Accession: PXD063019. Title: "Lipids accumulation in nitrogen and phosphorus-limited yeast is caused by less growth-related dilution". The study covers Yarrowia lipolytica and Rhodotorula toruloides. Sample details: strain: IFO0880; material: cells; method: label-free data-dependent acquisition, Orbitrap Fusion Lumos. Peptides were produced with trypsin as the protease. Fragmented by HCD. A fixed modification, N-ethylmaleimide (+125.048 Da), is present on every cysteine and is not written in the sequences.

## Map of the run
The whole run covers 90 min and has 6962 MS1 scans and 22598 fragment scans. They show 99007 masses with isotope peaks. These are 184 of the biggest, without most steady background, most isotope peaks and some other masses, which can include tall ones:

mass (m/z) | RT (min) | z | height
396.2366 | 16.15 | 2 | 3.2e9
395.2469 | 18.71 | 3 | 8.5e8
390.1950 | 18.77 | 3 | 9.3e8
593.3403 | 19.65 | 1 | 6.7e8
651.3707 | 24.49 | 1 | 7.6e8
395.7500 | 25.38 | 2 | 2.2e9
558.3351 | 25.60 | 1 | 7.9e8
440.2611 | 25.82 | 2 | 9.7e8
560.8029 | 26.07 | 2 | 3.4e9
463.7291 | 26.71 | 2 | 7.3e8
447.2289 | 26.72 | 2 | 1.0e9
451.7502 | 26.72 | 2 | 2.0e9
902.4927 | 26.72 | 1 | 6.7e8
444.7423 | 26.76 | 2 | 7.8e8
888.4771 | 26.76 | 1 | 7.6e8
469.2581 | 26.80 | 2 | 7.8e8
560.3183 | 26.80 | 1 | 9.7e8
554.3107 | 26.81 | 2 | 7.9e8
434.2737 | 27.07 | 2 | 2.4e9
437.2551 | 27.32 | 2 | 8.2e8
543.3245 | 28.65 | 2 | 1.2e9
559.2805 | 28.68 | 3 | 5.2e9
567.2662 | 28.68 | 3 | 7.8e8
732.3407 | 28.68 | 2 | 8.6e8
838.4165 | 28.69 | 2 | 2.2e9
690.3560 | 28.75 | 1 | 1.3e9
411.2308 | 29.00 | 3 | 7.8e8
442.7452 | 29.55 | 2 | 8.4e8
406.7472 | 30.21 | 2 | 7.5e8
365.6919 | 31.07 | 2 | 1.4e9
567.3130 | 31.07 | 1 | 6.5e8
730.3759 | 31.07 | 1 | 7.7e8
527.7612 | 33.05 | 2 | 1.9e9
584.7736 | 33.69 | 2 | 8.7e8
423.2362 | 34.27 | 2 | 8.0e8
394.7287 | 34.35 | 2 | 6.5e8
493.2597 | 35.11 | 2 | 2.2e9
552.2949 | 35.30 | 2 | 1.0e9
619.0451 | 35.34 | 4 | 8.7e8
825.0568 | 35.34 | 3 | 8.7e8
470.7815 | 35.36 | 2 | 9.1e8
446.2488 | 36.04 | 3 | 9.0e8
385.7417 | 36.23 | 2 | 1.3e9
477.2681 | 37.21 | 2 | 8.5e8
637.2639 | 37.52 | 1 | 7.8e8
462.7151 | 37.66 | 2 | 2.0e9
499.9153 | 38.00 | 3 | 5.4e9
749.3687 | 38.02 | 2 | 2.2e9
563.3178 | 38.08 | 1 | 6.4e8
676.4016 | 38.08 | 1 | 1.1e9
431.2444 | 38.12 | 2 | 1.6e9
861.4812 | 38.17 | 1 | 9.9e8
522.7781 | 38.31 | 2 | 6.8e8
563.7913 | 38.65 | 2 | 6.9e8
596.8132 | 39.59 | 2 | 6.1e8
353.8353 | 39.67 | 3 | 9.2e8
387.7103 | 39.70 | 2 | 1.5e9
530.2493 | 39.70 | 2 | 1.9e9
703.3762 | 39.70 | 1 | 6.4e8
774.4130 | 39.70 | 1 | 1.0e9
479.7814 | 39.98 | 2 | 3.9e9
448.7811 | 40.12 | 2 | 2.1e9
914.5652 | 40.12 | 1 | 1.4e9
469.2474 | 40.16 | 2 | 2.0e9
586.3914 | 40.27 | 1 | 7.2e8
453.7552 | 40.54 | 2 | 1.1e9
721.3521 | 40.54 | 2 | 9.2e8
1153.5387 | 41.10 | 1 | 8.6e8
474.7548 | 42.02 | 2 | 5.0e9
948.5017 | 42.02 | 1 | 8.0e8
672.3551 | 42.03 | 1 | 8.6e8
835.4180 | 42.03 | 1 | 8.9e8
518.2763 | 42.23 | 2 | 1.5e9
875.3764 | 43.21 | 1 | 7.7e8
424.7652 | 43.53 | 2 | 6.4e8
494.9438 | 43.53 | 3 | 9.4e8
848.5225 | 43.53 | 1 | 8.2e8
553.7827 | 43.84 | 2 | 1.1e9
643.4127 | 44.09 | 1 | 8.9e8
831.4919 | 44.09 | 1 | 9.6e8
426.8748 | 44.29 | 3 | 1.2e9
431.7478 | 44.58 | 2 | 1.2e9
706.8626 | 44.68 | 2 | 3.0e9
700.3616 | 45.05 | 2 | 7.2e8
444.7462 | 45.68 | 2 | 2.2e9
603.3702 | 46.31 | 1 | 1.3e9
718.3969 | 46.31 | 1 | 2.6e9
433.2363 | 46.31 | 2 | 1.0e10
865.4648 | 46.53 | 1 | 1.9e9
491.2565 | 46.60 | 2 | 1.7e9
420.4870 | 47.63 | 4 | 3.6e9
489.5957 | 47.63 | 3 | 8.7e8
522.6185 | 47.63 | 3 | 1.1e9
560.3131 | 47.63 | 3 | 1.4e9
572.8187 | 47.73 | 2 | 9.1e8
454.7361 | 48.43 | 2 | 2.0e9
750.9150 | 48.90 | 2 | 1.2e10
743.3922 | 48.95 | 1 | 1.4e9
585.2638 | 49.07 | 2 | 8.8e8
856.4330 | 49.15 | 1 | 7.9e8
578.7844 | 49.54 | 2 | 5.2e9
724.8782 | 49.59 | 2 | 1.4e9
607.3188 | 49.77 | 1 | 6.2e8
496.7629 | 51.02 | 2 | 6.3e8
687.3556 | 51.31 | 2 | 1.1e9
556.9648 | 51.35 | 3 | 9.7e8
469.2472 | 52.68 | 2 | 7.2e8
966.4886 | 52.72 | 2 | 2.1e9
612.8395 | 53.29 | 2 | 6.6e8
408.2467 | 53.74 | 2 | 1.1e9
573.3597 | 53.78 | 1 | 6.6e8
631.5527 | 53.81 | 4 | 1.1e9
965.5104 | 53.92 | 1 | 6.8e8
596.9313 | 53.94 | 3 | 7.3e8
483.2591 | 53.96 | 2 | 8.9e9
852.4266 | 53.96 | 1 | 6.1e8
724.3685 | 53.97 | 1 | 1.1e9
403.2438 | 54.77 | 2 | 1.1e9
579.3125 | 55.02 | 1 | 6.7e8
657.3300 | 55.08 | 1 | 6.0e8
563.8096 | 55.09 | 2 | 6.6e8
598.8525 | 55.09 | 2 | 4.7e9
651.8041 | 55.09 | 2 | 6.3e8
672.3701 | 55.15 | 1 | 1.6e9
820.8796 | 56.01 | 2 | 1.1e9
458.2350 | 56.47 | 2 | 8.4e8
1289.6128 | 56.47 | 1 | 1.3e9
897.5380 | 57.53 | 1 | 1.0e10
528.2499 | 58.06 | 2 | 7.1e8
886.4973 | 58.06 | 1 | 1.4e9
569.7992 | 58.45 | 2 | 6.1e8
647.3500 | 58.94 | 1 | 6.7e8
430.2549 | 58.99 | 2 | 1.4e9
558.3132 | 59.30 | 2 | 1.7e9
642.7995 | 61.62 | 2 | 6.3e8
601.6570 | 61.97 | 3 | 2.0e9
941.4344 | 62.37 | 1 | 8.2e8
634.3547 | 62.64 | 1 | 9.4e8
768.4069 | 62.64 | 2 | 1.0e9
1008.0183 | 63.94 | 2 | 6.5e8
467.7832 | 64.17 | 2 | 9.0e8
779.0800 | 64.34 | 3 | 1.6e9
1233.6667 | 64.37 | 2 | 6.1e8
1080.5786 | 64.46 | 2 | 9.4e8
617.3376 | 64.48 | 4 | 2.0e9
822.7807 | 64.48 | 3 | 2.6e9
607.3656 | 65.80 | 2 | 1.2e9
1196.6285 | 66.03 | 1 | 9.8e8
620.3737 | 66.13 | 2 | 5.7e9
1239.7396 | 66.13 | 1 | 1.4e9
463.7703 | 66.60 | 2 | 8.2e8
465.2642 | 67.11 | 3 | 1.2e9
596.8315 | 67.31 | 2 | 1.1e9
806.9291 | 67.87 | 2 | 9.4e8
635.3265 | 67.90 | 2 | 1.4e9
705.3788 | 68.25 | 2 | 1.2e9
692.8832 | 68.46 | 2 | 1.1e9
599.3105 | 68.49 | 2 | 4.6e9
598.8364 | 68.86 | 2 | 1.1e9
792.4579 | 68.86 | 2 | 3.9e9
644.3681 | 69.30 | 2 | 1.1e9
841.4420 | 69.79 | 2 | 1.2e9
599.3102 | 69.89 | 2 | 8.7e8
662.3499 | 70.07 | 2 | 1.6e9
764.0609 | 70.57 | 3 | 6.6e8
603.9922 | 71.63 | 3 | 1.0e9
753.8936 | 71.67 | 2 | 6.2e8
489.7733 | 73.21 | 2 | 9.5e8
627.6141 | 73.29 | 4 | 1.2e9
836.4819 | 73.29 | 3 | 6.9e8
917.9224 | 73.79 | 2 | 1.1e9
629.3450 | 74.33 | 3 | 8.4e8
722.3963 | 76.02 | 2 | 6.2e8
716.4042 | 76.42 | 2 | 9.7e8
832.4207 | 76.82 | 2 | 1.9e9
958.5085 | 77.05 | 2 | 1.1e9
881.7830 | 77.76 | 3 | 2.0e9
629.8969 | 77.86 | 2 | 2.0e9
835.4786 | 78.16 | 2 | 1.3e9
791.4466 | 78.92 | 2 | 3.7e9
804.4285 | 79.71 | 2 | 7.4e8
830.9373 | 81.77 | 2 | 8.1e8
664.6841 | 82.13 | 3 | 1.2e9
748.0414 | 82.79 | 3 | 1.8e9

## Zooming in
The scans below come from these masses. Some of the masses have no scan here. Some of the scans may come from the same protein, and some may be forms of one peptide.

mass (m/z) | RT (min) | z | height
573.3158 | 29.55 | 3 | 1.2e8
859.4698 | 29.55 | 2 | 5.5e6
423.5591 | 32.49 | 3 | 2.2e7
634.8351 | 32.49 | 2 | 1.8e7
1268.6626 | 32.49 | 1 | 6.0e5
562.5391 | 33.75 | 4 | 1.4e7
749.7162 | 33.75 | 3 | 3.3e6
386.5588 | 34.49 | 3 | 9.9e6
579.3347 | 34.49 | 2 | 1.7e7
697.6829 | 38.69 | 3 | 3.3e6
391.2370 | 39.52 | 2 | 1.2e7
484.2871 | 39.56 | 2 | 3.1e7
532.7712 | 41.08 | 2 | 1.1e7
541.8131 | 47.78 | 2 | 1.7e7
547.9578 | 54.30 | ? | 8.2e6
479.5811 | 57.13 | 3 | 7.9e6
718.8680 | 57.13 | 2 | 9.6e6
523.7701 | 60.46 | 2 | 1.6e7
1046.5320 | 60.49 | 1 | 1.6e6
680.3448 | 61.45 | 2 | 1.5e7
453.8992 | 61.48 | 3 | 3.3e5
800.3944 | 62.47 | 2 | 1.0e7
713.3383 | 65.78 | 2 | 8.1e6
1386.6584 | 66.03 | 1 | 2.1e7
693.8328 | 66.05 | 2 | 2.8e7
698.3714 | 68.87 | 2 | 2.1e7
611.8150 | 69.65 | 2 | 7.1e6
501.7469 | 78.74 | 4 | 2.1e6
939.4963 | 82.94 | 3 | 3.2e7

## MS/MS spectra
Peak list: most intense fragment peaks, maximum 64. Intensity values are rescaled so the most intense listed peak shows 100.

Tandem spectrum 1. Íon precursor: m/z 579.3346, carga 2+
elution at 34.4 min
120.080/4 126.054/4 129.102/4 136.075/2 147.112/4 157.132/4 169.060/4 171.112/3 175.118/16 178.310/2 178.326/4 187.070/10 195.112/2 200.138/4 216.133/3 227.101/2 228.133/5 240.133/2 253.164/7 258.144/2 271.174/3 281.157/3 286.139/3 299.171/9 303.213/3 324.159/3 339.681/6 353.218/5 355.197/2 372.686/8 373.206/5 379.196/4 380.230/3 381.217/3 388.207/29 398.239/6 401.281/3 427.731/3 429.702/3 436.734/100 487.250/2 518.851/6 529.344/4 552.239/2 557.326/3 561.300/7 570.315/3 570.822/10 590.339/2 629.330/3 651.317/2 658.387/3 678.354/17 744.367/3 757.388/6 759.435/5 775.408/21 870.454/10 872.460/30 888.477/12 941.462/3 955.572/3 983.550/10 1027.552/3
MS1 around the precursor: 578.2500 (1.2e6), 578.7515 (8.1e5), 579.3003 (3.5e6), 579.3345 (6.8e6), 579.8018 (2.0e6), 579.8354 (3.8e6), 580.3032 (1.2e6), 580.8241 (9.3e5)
What each peak is:
  175.118 y1
  253.164 b2-NH3
  271.174 y2-NH3
  379.196 b6^2+
  381.217 b3-H2O
  401.281 y3
  529.344 y4
  570.822 precursor-NH3^2+
  629.330 b5
  658.387 y5
  757.388 b6
  759.435 y6
  870.454 b7
  888.477 y7
  983.550 b8
  1027.552 y8-NH3
Match: LRETEQLLR
Probability: 99%

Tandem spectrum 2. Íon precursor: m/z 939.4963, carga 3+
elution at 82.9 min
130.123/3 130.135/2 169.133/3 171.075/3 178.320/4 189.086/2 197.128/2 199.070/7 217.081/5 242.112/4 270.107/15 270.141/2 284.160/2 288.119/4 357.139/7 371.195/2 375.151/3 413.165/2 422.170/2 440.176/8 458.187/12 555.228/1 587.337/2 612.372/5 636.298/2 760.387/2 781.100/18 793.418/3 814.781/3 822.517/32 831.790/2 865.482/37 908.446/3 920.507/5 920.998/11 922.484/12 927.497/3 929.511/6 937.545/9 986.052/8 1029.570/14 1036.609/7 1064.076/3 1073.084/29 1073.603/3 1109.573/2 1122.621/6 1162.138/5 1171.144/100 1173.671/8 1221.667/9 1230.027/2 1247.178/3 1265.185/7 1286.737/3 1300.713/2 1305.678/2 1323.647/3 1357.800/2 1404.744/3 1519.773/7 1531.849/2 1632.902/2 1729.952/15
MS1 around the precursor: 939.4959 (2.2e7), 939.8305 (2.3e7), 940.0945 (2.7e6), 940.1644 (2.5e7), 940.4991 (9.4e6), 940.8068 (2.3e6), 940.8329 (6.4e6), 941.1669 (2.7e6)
What each peak is:
  169.133 internal PV-CO
  189.086 a2
  197.128 internal PV
  199.070 b2-H2O
  217.081 b2
  270.107 b3-H2O
  284.160 internal PVS
  288.119 b3
  357.139 b4-H2O
  375.151 b4
  458.187 b5-H2O
  587.337 y10^2+
  822.517 y7
  865.482 y16^2+
  920.998 y17-NH3^2+
  929.511 y17^2+
  937.545 y8
  986.052 y18^2+
  1029.570 y19^2+
  1036.609 y9
  1064.076 y20-H2O^2+
  1073.084 y20^2+
  1122.621 y21^2+
  1162.138 y22-H2O^2+
  1171.144 y22^2+
  1173.671 y10
  1221.667 y23^2+
  1265.185 y24^2+
  1300.713 y25^2+
  1357.800 y12
  1531.849 y14
  1632.902 y15
  1729.952 y16
Match: DTASTPVSSLQPTSSALHVDPLPLNIR
Probability: 99%

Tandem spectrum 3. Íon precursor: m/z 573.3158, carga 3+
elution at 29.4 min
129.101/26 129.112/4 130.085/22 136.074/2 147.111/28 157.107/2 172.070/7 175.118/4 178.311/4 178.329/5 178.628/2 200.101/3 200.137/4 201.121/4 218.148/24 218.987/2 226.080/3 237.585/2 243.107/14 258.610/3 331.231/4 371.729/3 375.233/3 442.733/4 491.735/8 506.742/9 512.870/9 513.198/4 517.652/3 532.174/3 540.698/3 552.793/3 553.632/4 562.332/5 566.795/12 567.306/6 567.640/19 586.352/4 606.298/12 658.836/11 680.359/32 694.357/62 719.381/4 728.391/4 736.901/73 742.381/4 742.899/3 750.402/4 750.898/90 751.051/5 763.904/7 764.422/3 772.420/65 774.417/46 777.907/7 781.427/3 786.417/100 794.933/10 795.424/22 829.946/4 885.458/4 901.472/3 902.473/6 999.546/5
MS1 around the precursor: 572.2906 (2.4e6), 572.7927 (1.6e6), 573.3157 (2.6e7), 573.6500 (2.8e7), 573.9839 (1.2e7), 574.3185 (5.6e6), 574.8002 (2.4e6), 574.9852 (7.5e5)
What each peak is:
  129.101 y1-H2O
  129.112 a1
  130.085 y1-NH3
  136.074 Imm-Y
  147.111 y1
  200.137 y2-H2O
  201.121 y2-NH3
  218.148 y2
  331.231 y3
  371.729 y7^2+
  566.795 b9^2+
  567.306 precursor-H2O^3+
  567.640 precursor-NH3^3+
  586.352 y6
  606.298 b5
  658.836 b11^2+
  694.357 b12^2+
  719.381 b6
  736.901 y13-H2O^2+
  742.381 b13-NH3^2+
  750.898 b13^2+
  772.420 y14-H2O^2+
  777.907 b14-NH3^2+
  781.427 y14^2+
  786.417 b14^2+
  999.546 y9
Match: RAYSQLQERPSALAK
Probability: 99%

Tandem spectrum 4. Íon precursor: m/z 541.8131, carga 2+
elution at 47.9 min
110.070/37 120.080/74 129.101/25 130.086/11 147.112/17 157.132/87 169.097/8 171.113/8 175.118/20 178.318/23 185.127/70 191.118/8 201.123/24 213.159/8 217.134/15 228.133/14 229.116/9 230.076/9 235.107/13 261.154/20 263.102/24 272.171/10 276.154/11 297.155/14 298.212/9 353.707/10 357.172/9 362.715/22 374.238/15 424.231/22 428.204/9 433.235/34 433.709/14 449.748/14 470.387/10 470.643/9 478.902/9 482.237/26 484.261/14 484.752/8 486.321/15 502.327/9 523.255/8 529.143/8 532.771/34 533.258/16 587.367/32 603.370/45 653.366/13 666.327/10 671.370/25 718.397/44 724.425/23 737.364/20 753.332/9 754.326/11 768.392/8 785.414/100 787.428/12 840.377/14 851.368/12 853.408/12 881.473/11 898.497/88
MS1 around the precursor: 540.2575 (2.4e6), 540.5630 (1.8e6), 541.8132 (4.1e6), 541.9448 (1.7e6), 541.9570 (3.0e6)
What each peak is:
  129.101 y1-H2O
  130.086 y1-NH3
  147.112 y1
  157.132 a2
  185.127 b2
  261.154 y2
  298.212 b3
  357.172 internal LNE
  374.238 y3
  449.748 y8^2+
  653.366 y6-H2O
  671.370 y6
  768.392 y7-NH3
  785.414 y7
  881.473 y8-NH3
  898.497 y8
Match: ALLNEPALNK
Probability: 90%

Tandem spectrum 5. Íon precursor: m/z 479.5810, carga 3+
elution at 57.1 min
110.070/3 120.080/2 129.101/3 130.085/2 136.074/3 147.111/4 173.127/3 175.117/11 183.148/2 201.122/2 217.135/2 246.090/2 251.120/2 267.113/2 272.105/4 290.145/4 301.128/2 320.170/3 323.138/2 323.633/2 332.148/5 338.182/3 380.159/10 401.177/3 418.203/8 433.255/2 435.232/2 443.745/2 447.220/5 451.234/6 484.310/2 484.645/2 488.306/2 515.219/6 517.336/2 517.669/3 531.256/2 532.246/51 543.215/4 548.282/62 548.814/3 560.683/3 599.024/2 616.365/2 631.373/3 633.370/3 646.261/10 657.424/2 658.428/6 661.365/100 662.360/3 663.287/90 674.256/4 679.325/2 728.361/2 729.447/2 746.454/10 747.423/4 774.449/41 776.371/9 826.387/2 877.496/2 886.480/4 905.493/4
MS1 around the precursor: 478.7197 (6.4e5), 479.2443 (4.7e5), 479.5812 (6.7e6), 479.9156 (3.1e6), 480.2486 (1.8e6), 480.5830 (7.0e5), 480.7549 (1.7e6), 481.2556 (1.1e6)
What each peak is:
  136.074 Imm-Y
  175.117 y1
  246.090 internal MN
  290.145 y2
  320.170 b2
  323.138 y5-H2O^2+
  323.633 y5-NH3^2+
  332.148 y5^2+
  401.177 y3-NH3
  418.203 y3
  433.255 b3
  515.219 y4-NH3
  531.256 b4-NH3
  532.246 y4
  548.282 b4
  633.370 a5
  646.261 y5-NH3
  661.365 b5
  663.287 y5
  746.454 a6
  774.449 b6
  776.371 y6
  877.496 a7
  905.493 b7
Match: RYLDLIMNQDR
Probability: 99%

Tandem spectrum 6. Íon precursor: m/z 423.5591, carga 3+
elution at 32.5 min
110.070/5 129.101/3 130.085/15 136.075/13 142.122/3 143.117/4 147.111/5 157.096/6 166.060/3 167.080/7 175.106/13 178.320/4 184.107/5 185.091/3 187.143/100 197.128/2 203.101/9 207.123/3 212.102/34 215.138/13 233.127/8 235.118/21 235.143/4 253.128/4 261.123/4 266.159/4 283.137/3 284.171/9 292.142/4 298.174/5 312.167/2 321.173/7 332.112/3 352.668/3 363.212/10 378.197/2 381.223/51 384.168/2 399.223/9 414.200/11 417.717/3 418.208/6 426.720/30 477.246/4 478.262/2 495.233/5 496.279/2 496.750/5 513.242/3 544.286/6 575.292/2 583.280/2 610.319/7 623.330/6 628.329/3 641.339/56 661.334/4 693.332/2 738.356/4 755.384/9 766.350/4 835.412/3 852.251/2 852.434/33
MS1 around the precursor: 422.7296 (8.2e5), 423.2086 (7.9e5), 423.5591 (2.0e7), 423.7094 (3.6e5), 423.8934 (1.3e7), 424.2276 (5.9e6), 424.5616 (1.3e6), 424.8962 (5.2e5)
What each peak is:
  110.070 Imm-H
  129.101 y1-H2O
  130.085 y1-NH3
  136.075 Imm-Y
  147.111 y1
  175.106 internal TT-CO
  184.107 internal PN-CO
  185.091 internal TT-H2O
  187.143 a2
  197.128 b2-H2O
  203.101 internal TT
  207.123 internal PH-CO
  212.102 internal PN
  215.138 b2
  233.127 internal PY-CO
  235.118 internal PH
  261.123 internal PY
  266.159 y2-H2O
  284.171 y2
  298.174 b3-H2O
  321.173 y5^2+
  363.212 y3-H2O
  378.197 y6^2+
  381.223 y3
  399.223 b4-H2O
  414.200 internal TTPN
  418.208 y7-NH3^2+
  426.720 y7^2+
  477.246 y8^2+
  495.233 internal PYPH
  496.279 b5-H2O
  544.286 y4
  610.319 b6-H2O
  628.329 b6
  641.339 y5
  738.356 y6-NH3
  755.384 y6
  835.412 y7-NH3
  852.434 y7
Match: TLTTPNPYPHK
Probability: 99%

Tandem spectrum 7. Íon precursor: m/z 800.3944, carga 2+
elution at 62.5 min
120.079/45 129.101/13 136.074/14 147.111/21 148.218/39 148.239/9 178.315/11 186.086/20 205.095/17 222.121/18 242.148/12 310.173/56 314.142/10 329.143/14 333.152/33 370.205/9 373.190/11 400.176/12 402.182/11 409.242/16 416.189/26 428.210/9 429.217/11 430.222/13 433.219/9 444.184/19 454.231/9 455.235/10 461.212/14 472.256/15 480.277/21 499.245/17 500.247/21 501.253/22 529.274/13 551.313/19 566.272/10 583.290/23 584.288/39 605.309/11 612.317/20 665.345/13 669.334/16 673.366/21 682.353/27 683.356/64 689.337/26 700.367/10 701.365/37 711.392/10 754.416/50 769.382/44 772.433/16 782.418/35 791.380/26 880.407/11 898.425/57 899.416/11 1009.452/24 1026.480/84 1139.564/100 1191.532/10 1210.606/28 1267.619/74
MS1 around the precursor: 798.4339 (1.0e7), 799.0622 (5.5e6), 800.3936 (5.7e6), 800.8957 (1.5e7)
What each peak is:
  120.079 Imm-F
  129.101 y1-H2O
  136.074 Imm-Y
  147.111 y1
  186.086 internal GQ
  205.095 b2
  242.148 internal LQ
  310.173 y2
  314.142 internal GQGA
  333.152 b3
  370.205 internal QGAL
  409.242 y3
  444.184 b5-NH3
  461.212 b5
  480.277 y4
  551.313 y5
  682.353 y6
  689.337 y13-H2O^2+
  769.382 y7
  791.380 precursor-H2O^2+
  880.407 y8-H2O
  898.425 y8
  1009.452 y9-NH3
  1026.480 y9
  1139.564 y10
  1191.532 b12
  1210.606 y11
  1267.619 y12
Match: FGQGALQESMAAVYK
Probability: 99%

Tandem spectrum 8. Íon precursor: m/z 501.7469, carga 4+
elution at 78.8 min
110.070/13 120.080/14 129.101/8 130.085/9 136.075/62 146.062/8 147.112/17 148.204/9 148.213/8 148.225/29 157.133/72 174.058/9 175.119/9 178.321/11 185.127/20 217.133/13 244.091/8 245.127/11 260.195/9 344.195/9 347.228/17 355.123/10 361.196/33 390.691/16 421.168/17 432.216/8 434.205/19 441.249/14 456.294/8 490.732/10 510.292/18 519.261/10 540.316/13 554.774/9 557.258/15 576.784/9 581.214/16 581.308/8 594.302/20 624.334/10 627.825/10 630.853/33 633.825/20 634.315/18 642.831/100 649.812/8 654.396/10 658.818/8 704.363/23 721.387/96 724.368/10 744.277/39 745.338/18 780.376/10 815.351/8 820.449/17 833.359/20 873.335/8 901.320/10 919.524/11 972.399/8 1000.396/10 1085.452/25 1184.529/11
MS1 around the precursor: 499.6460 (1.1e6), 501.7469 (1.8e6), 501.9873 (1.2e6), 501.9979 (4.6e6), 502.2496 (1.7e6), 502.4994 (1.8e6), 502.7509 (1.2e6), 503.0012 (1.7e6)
What each peak is:
  120.080 Imm-F
  129.101 y1-H2O
  130.085 y1-NH3
  136.075 Imm-Y
  147.112 y1
  157.133 a2
  185.127 b2
  217.133 internal PF-CO
  244.091 internal NE
  245.127 internal PF
  260.195 y2
  344.195 internal PFV
  347.228 y3
  361.196 y6^2+
  441.249 internal PPFV
  510.292 y4
  540.316 internal PPFVV
  581.214 b5
  624.334 y5
  630.853 y11^2+
  704.363 y6-NH3
  721.387 y6
  744.277 b6
  820.449 y7
  919.524 y8
  1085.452 b9
  1184.529 b10
Match: ALENEYPPFVVPNYSIK with an aluminium ion in place of three protons (+23.958 Da) (unlocalised)
Probability: 90%

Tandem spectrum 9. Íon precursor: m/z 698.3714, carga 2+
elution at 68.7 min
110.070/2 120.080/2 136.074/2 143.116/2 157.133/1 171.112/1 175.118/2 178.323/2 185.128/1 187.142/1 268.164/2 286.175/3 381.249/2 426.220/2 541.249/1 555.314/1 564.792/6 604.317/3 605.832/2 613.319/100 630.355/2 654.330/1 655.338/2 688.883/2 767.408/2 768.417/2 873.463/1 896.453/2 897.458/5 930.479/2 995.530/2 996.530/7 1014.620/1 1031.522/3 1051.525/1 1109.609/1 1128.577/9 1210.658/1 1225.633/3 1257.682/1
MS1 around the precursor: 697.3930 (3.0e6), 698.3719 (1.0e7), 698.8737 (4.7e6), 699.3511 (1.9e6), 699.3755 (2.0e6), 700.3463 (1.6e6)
What each peak is:
  143.116 a2
  171.112 b2
  175.118 y1
  268.164 b3
  564.792 y11^2+
  604.317 y12-H2O^2+
  613.319 y12^2+
  630.355 y6
  873.463 y8
  930.479 y9
  1031.522 y10
  1128.577 y11
  1225.633 y12
Match: GLPPTGGWGLGIDR
Probability: 99%

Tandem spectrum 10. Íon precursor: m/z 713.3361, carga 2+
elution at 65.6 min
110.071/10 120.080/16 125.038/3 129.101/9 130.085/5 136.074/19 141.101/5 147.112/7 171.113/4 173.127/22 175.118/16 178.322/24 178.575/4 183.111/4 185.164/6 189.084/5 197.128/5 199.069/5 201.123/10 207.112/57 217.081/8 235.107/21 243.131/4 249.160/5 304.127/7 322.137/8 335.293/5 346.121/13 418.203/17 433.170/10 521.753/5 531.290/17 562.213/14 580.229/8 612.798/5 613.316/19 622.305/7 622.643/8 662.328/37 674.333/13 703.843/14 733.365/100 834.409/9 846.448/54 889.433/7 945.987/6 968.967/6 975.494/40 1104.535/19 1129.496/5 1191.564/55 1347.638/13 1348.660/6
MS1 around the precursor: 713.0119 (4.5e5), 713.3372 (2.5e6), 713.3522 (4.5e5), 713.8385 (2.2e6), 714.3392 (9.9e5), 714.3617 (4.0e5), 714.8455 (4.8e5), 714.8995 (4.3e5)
What each peak is:
  120.080 Imm-F
  175.118 y1
  199.069 internal SE-H2O
  207.112 a2
  217.081 internal SE
  235.107 b2
  304.127 b3-H2O
  322.137 b3
  346.121 internal SEE
  418.203 y3
  433.170 b4-H2O
  531.290 y4
  562.213 b5-H2O
  580.229 b5
  662.328 y5
  733.365 y6
  846.448 y7
  975.494 y8
  1104.535 y9
  1191.564 y10
Match: SFSEEIAMLNER
Probability: 99%

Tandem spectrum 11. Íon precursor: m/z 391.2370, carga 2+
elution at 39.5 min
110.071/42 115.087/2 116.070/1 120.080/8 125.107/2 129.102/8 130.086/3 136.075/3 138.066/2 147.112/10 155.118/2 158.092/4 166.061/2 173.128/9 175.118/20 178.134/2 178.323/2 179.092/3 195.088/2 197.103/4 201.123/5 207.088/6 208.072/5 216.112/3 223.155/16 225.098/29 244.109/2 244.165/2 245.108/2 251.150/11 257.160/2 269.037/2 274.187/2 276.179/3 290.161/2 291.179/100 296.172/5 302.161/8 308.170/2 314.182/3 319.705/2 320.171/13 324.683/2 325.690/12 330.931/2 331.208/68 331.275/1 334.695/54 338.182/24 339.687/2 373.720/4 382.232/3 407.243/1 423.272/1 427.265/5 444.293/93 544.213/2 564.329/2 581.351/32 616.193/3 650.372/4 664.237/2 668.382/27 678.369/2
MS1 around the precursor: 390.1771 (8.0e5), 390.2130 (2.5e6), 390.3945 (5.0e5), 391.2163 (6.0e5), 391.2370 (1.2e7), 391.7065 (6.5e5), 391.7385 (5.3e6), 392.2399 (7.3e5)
What each peak is:
  110.071 Imm-H
  158.092 y1-NH3
  173.128 a2
  175.118 y1
  197.103 internal SH-CO
  201.123 b2
  207.088 internal SH-H2O
  223.155 internal HI-CO
  225.098 internal SH
  251.150 internal HI
  257.160 y2-NH3
  274.187 y2
  291.179 y5^2+
  308.170 internal HIG
  314.182 y3-NH3
  320.171 b3-H2O
  325.690 y6-H2O^2+
  331.208 y3
  334.695 y6^2+
  338.182 b3
  382.232 precursor-H2O^2+
  427.265 y4-NH3
  444.293 y4
  564.329 y5-NH3
  581.351 y5
  650.372 y6-H2O
  668.382 y6
Match: LSHIGVR
Probability: 95%

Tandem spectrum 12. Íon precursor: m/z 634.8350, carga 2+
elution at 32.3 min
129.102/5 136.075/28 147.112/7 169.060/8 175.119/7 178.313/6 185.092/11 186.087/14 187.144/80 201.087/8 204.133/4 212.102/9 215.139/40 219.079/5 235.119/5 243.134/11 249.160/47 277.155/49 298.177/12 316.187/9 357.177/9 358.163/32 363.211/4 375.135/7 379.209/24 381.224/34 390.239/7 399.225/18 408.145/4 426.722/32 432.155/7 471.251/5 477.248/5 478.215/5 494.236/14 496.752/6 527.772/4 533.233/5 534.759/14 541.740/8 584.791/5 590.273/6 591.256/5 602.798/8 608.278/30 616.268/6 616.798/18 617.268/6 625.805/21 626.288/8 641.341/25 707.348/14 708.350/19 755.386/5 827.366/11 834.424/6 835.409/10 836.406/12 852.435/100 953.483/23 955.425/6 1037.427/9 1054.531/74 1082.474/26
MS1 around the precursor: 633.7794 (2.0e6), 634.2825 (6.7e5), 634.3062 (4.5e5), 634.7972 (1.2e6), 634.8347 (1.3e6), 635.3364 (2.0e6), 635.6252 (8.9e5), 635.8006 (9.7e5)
Same neutral mass as scan 6, in a different charge state and at about the same time. Shared peaks include scan 6's b2, y1, y3, y5, y6, y7, y7^2+ and y8^2+.
What each peak is:
  129.102 y1-H2O
  136.075 Imm-Y
  147.112 y1
  187.144 a2
  212.102 internal PN
  215.139 b2
  235.119 internal PH
  298.177 b3-H2O
  316.187 b3
  363.211 y3-H2O
  381.224 y3
  399.225 b4-H2O
  426.722 y7^2+
  477.248 y8^2+
  527.772 y9^2+
  641.341 y5
  708.350 b7-NH3
  755.386 y6
  835.409 y7-NH3
  852.435 y7
  953.483 y8
  1054.531 y9
Match: TLTTPNPYPHK
Probability: 99%

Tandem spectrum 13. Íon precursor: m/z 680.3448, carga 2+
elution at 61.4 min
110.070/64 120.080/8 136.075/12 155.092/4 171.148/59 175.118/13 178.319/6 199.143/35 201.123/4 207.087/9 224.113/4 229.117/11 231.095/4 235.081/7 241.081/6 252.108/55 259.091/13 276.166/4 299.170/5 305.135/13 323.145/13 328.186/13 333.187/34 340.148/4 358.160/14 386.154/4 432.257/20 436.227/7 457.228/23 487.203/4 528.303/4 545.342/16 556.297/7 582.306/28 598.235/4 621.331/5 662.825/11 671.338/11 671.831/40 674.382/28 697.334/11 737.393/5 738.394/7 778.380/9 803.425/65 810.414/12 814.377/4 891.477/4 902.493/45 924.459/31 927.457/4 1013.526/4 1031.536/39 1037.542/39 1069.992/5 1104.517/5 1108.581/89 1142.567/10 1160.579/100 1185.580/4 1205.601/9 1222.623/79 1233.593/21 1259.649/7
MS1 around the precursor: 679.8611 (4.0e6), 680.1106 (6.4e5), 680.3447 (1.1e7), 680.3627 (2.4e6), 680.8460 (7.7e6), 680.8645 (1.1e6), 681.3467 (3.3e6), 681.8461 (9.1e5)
What each peak is:
  110.070 Imm-H
  136.075 Imm-Y
  175.118 y1
  201.123 internal LD-CO
  224.113 a2
  229.117 internal LD
  235.081 b2-NH3
  252.108 b2
  299.170 internal NAL
  305.135 b3-H2O
  323.145 b3
  436.227 b4
  582.306 y4
  671.338 precursor-H2O^2+
  671.831 precursor-NH3^2+
  697.334 y5
  778.380 b7
  810.414 y6
  891.477 b8
  924.459 y7
  1037.542 y8
  1108.581 y9
  1185.580 b10
  1205.601 y10-NH3
  1222.623 y10
Match: HNALNLDLYMR
Probability: 99%

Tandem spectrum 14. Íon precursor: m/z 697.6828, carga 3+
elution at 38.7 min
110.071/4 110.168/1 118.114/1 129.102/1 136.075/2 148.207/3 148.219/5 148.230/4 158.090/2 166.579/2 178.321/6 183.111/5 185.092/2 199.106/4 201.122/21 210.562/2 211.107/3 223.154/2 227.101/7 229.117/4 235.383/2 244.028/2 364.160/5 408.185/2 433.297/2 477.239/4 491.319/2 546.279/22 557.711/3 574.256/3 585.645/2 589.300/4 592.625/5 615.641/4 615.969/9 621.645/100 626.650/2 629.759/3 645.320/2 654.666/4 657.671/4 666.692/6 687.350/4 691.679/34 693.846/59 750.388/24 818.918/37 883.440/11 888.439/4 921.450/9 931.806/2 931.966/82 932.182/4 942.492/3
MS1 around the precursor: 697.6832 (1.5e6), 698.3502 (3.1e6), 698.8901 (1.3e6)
What each peak is:
  110.071 Imm-H
  136.075 Imm-Y
  158.090 y1-NH3
  199.106 internal PE-CO
  201.122 a2
  211.107 b2-H2O
  227.101 internal PE
  229.117 b2
  364.160 internal PEH
  574.256 b5-H2O
  621.645 y16^3+
  645.320 y11^2+
  654.666 y17^3+
  687.350 y6
  691.679 precursor-H2O^3+
  693.846 y12^2+
  750.388 y13^2+
  818.918 y14^2+
  883.440 y15^2+
  921.450 y8
  931.966 y16^2+
Match: EVPEHIPRPDYANNVQGR
Probability: 90%

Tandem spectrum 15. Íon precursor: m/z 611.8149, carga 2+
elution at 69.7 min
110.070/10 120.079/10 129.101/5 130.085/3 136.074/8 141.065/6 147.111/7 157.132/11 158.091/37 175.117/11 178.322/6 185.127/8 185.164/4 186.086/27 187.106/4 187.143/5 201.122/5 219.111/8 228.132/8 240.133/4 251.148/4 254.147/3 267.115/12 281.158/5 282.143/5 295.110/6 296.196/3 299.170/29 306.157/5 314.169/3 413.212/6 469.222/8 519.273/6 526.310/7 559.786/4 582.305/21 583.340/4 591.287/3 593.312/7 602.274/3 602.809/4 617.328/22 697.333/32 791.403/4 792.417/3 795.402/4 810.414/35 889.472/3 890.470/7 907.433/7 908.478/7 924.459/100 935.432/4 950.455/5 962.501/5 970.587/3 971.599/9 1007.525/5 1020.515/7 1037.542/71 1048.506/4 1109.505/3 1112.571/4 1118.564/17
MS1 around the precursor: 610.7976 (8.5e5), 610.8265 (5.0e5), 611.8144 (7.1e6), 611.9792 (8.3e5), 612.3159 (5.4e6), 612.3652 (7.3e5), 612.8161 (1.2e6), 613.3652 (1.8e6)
Against scan 13, the neutral mass is about 137.06 Da lighter. Shared peaks include scan 13's y1, y4, y5, y6, y7 and y8. Shifted by that mass: that scan's b3 to 186.086 (b2 here), b4 to 299.170 (b3 here), b10 to 1048.506 (b9 here).
What each peak is:
  136.074 Imm-Y
  157.132 internal AL-CO
  158.091 a2
  175.117 y1
  185.127 internal AL
  186.086 b2
  228.132 internal LN
  267.115 internal YM-CO
  281.158 b3-H2O
  282.143 b3-NH3
  295.110 internal YM
  299.170 b3
  306.157 y2
  413.212 b4
  469.222 y3
  519.273 y8^2+
  582.305 y4
  602.809 precursor-H2O^2+
  697.333 y5
  810.414 y6
  907.433 y7-NH3
  924.459 y7
  1020.515 y8-NH3
  1037.542 y8
  1048.506 b9
Match: NALNLDLYMR
Probability: 99%

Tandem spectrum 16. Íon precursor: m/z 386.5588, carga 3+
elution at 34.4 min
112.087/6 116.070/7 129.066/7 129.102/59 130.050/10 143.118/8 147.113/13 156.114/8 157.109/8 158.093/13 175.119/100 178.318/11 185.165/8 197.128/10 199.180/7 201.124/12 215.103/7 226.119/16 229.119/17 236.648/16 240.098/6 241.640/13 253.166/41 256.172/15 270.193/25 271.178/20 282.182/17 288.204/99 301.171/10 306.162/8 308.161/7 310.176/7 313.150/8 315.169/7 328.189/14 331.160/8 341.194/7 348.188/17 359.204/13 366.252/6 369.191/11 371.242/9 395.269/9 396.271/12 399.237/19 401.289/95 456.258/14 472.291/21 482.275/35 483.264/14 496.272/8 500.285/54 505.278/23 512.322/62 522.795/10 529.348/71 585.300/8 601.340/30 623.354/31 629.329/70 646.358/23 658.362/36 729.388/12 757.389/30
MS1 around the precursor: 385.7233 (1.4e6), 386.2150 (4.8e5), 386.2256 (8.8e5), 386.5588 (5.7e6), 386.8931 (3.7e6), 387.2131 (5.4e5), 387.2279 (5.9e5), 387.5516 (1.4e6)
The same neutral mass as scan 1, in a different charge state and at about the same time. Recurring here: that scan's b5, b6, y1, y3 and y4.
What each peak is:
  112.087 Imm-R-NH3
  157.109 y1-H2O
  158.093 y1-NH3
  175.119 y1
  241.640 b4-H2O^2+
  253.166 b2-NH3
  270.193 b2
  271.178 y2-NH3
  288.204 y2
  306.162 b5-H2O^2+
  315.169 b5^2+
  371.242 a3
  399.237 b3
  401.289 y3
  472.291 a4
  482.275 b4-H2O
  483.264 b4-NH3
  500.285 b4
  512.322 y4-NH3
  522.795 y8^2+
  529.348 y4
  629.329 b5
  729.388 a6
  757.389 b6
Match: LRETEQLLR
Probability: 99%

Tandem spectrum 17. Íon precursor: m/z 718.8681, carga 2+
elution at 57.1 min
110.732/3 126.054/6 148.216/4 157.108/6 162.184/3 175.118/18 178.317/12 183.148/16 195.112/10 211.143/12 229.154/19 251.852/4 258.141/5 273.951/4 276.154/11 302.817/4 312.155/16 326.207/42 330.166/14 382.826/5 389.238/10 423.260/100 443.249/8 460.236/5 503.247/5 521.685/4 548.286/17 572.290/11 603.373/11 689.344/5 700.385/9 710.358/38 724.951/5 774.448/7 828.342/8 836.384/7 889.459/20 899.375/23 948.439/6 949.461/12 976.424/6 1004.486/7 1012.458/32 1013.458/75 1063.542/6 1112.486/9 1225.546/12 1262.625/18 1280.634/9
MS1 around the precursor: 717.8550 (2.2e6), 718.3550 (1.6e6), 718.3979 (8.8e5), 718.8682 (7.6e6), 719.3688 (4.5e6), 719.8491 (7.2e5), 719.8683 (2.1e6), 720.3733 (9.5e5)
The same neutral mass as scan 5, at another charge and at about the same time. Recurring here: scan 5's b4, b6 and y1.
What each peak is:
  157.108 y1-H2O
  175.118 y1
  548.286 b4
  710.358 precursor-NH3^2+
  774.448 b6
  889.459 y7
  1004.486 y8
  1262.625 b10
  1280.634 y10
Match: RYLDLIMNQDR
Probability: 99%

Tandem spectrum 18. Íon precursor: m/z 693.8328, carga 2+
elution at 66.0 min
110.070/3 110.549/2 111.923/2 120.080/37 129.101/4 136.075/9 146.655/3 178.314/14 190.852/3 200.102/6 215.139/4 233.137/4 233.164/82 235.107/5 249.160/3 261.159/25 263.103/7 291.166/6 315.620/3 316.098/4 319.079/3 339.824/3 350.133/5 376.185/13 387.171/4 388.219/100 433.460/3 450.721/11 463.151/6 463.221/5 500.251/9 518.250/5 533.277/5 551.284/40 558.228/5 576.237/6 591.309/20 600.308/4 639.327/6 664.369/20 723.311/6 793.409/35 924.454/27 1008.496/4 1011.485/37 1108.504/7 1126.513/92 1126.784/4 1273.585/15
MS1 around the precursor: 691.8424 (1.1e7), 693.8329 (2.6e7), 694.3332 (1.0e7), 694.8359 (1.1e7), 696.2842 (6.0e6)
What each peak is:
  120.080 Imm-F
  129.101 y1-H2O
  136.075 Imm-Y
  233.164 a2
  235.107 internal FD-CO
  261.159 b2
  263.103 internal FD
  291.166 y3
  350.133 internal FDS
  376.185 b3
  388.219 y4
  463.151 internal DSME
  463.221 b4
  533.277 y5-H2O
  551.284 y5
  664.369 y6
  723.311 b6
  793.409 y7
  924.454 y8
  1011.485 y9
  1108.504 y10-H2O
  1126.513 y10
  1273.585 y11
Match: LFDSMEIYPGSK
Probability: 99%

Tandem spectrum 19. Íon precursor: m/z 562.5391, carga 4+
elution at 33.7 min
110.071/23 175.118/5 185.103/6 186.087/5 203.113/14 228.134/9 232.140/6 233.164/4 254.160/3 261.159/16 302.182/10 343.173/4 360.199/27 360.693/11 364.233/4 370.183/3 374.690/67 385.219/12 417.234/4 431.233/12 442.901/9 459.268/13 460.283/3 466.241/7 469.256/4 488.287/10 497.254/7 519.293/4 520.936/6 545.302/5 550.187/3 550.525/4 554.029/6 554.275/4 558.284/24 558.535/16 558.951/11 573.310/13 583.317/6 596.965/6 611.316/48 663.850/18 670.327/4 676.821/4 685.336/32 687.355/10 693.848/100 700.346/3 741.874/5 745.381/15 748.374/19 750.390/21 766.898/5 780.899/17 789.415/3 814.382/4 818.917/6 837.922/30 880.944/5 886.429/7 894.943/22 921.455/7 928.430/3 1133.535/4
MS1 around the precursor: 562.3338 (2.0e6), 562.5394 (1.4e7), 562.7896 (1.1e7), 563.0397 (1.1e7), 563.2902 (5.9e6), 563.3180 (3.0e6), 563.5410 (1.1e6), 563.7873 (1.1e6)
Compared with scan 14, the neutral mass is about 156.10 Da heavier. Recurring here: scan 14's y6, y8, y12^2+, y13^2+ and y14^2+. Shifted by that mass: that scan's b2 to 385.219 (b3 here).
What each peak is:
  110.071 Imm-H
  175.118 y1
  186.087 internal AN
  228.134 internal VQ
  232.140 y2
  254.160 internal PR
  343.173 y3-NH3
  360.199 y3
  374.690 b6^2+
  385.219 b3
  431.233 b7^2+
  442.901 b11^3+
  459.268 y4
  466.241 internal PRPD
  497.254 b12^3+
  520.936 b13^3+
  558.284 precursor-NH3^4+
  558.535 precursor-NH3^4+ iso1
  558.951 b14^3+
  573.310 y5
  583.317 a5
  596.965 b15^3+
  611.316 b5
  663.850 b11^2+
  670.327 y6-NH3
  685.336 y12-NH3^2+
  687.355 y6
  693.848 y12^2+
  700.346 internal PRPDYA
  741.874 y13-NH3^2+
  745.381 b12^2+
  748.374 b6
  750.390 y13^2+
  780.899 b13^2+
  818.917 y14^2+
  837.922 b14^2+
  886.429 b15-NH3^2+
  894.943 b15^2+
  921.455 y8
  1133.535 y10
Match: REVPEHIPRPDYANNVQGR
Probability: 99%

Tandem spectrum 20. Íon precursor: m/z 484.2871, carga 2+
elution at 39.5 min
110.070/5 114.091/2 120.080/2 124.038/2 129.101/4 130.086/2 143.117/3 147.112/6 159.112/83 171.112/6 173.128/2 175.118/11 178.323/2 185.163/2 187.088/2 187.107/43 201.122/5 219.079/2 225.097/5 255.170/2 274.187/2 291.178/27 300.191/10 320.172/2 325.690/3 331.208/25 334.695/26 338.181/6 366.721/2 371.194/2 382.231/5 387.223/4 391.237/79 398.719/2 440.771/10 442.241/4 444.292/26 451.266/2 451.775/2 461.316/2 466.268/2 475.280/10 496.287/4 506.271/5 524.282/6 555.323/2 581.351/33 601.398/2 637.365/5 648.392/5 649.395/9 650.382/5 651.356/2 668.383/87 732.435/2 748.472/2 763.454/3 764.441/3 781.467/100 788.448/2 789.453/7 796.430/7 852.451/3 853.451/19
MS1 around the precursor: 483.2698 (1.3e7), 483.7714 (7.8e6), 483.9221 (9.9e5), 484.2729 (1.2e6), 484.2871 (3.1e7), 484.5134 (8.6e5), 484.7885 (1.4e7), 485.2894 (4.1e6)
Compared with scan 11, the neutral mass is about 186.10 Da heavier. Shared peaks include scan 11's y1, y2, y3, y4, y5, y5^2+, y6 and y6^2+. Shifted by that mass: scan 11's b2 to 387.223 (b4 here), b3 to 524.282 (b5 here).
What each peak is:
  110.070 Imm-H
  143.117 internal IG-CO
  159.112 a2
  171.112 internal IG
  173.128 internal LS-CO
  175.118 y1
  187.107 b2
  201.122 internal LS
  225.097 internal SH
  274.187 y2
  291.178 y5^2+
  300.191 b3
  320.172 internal LSH-H2O
  325.690 y6-H2O^2+
  331.208 y3
  334.695 y6^2+
  338.181 internal LSH
  382.231 y7-H2O^2+
  387.223 b4
  391.237 y7^2+
  440.771 y8^2+
  444.292 y4
  451.266 internal LSHI
  475.280 precursor-H2O^2+
  496.287 a5
  506.271 b5-H2O
  524.282 b5
  581.351 y5
  637.365 b6
  651.356 y6-NH3
  668.383 y6
  763.454 y7-H2O
  764.441 y7-NH3
  781.467 y7
Match: SVLSHIGVR
Probability: 99%

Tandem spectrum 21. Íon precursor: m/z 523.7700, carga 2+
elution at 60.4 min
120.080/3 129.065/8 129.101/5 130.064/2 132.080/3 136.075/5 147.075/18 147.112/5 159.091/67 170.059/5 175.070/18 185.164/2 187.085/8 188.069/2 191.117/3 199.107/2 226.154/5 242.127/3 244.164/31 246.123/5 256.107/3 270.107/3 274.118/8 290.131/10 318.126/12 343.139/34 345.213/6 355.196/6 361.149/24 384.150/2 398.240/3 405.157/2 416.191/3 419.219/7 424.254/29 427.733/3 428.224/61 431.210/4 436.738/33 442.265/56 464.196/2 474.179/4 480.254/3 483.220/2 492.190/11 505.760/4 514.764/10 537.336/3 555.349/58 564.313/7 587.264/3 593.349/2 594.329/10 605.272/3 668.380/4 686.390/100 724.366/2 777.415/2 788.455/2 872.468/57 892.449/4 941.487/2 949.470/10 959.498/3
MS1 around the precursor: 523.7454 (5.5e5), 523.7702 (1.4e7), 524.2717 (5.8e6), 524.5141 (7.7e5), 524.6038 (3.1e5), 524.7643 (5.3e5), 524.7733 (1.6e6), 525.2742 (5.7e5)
What each peak is:
  129.101 y1-H2O
  147.075 a2
  147.112 y1
  159.091 Imm-W
  175.070 b2
  199.107 internal PT
  226.154 y2-H2O
  244.164 y2
  246.123 internal SW-CO
  256.107 internal SW-H2O
  274.118 internal SW
  290.131 internal WM-CO
  318.126 internal WM
  343.139 b3-H2O
  345.213 y3
  361.149 b3
  405.157 internal SWM
  424.254 y4-H2O
  427.733 y7-H2O^2+
  428.224 y7-NH3^2+
  431.210 internal WMI
  436.738 y7^2+
  442.265 y4
  464.196 a4
  474.179 b4-H2O
  480.254 y8^2+
  492.190 b4
  514.764 precursor-H2O^2+
  537.336 y5-H2O
  555.349 y5
  587.264 b5-H2O
  605.272 b5
  668.380 y6-H2O
  686.390 y6
  872.468 y7
  941.487 y8-H2O
  959.498 y8
Match: SSWMIPTPK
Probability: 99%

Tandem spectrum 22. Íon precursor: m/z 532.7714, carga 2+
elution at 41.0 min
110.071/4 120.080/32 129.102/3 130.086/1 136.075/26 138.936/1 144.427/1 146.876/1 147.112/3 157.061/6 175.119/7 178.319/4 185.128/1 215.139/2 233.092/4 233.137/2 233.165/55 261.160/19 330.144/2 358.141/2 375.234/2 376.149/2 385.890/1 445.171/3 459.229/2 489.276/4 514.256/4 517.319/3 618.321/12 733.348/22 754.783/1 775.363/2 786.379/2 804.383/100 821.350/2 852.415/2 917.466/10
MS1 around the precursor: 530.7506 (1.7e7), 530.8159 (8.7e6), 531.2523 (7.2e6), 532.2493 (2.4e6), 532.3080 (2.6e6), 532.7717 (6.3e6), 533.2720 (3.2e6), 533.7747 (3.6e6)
What each peak is:
  120.080 Imm-F
  175.119 y1
  185.128 internal LA
  233.165 a2
  261.160 b2
  375.234 y3
  489.276 y4
  618.321 y5
  733.348 y6
  786.379 y7-H2O
  804.383 y7
  917.466 y8
Match: FLADENSIR
Probability: 99%

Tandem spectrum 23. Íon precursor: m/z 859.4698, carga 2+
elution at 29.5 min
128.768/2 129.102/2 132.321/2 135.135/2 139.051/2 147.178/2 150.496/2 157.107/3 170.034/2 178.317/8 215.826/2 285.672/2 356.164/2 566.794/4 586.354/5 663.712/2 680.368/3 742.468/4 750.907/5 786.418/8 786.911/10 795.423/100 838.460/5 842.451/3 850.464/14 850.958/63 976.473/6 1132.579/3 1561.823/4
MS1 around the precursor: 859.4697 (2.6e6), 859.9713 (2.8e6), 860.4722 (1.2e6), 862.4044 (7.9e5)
Same neutral mass as scan 3, at another charge and at about the same time. Recurring here: scan 3's b9^2+, b13^2+, b14^2+ and y6.
What each peak is:
  129.102 y1-H2O
  566.794 b9^2+
  586.354 y6
  742.468 y7
  750.907 b13^2+
  786.418 b14^2+
  850.464 precursor-H2O^2+
  850.958 precursor-NH3^2+
  976.473 b8
  1132.579 b9
  1561.823 y14
Match: RAYSQLQERPSALAK
Probability: 90%

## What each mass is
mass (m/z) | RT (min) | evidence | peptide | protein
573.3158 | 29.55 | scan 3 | RAYSQLQERPSALAK | Malic enzyme (A0A0K3CAF6)
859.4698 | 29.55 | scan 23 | RAYSQLQERPSALAK | Malic enzyme (A0A0K3CAF6)
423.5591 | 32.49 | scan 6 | TLTTPNPYPHK | Lysine--tRNA ligase (A0A0K3C937)
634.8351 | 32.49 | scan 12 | TLTTPNPYPHK | Lysine--tRNA ligase (A0A0K3C937)
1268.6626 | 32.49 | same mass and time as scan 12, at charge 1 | TLTTPNPYPHK | Lysine--tRNA ligase (A0A0K3C937)
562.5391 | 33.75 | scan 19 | REVPEHIPRPDYANNVQGR | Methionine aminopeptidase (A0A0K3CER6)
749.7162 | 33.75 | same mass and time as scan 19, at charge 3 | REVPEHIPRPDYANNVQGR | Methionine aminopeptidase (A0A0K3CER6)
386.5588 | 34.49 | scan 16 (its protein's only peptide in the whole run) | LRETEQLLR | FGENESH: predicted gene_2.465 protein (A0A0K3CA79) (rests on one peptide)
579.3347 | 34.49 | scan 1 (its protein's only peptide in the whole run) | LRETEQLLR | FGENESH: predicted gene_2.465 protein (A0A0K3CA79) (rests on one peptide)
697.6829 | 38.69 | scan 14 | EVPEHIPRPDYANNVQGR | Methionine aminopeptidase (A0A0K3CER6)
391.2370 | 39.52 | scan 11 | LSHIGVR | Very-long-chain 3-oxoacyl-CoA reductase (A0A2T0A433)
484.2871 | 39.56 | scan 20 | SVLSHIGVR | Very-long-chain 3-oxoacyl-CoA reductase (A0A2T0A433)
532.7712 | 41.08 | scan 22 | FLADENSIR | Lysine--tRNA ligase (A0A0K3C937)
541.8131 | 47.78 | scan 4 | ALLNEPALNK | Malic enzyme (A0A0K3CAF6)
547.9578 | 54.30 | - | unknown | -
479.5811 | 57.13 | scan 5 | RYLDLIMNQDR | Lysine--tRNA ligase (A0A0K3C937)
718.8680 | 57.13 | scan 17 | RYLDLIMNQDR | Lysine--tRNA ligase (A0A0K3C937)
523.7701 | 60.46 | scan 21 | SSWMIPTPK | Very-long-chain 3-oxoacyl-CoA reductase (A0A2T0A433)
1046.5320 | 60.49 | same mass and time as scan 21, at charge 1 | SSWMIPTPK | Very-long-chain 3-oxoacyl-CoA reductase (A0A2T0A433)
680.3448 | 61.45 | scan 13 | HNALNLDLYMR | Lysine--tRNA ligase (A0A0K3C937)
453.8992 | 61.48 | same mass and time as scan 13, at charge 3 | HNALNLDLYMR | Lysine--tRNA ligase (A0A0K3C937)
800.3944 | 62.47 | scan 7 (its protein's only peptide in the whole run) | FGQGALQESMAAVYK | HAD-like domain-containing protein (A0A2T0A8A2) (rests on one peptide)
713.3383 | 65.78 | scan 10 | SFSEEIAMLNER | Methionine aminopeptidase (A0A0K3CER6)
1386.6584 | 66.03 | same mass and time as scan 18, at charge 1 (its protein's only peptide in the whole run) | LFDSMEIYPGSK | Magnesium-dependent phosphatase-1 (A0A0K3CHK6) (rests on one peptide)
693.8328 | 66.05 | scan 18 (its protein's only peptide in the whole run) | LFDSMEIYPGSK | Magnesium-dependent phosphatase-1 (A0A0K3CHK6) (rests on one peptide)
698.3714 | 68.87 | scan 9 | GLPPTGGWGLGIDR | Lysine--tRNA ligase (A0A0K3C937)
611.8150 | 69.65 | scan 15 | NALNLDLYMR | Lysine--tRNA ligase (A0A0K3C937)
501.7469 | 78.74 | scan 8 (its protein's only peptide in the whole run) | ALENEYPPFVVPNYSIK, carrying an aluminium ion in place of three protons (+23.958 Da) at an undetermined site | BY PROTMAP: gi|472580437|gb|EMS18237.1| delta-12 fatty acid desaturase [Rhodosporidium toruloides NP11] gi|647395144|emb|CDR36347.1| RHTO0S02e00760g1_1 [Rhodosporidium toruloides] (A0A0K3CBP2) (rests on one peptide)
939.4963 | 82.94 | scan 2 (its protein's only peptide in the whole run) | DTASTPVSSLQPTSSALHVDPLPLNIR | [RNA-polymerase]-subunit kinase (A0A0K3C5P9) (rests on one peptide)

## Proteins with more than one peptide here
- Scans 3, 4 and 23: 2 peptides of Malic enzyme (FGENESH: predicted gene_5.140, A0A0K3CAF6). These scans cover residues 81-90 and 121-135 of its 634 residues.
- Scans 5, 6, 9, 12, 13, 15, 17 and 22: 6 peptides of Lysine--tRNA ligase (FGENESH: predicted gene_2.35, A0A0K3C937). These scans cover residues 141-151, 284-294, 341-351, 594-607 and 611-619 of its 653 residues.
- Scans 10, 14 and 19: 3 peptides of Methionine aminopeptidase (FGENESH: predicted gene_7.460, A0A0K3CER6). These scans cover residues 119-149 of its 423 residues.
- Scans 11, 20 and 21: 3 peptides of Very-long-chain 3-oxoacyl-CoA reductase (AAT19DRAFT_16695, A0A2T0A433). These scans cover residues 264-272 and 277-285 of its 347 residues.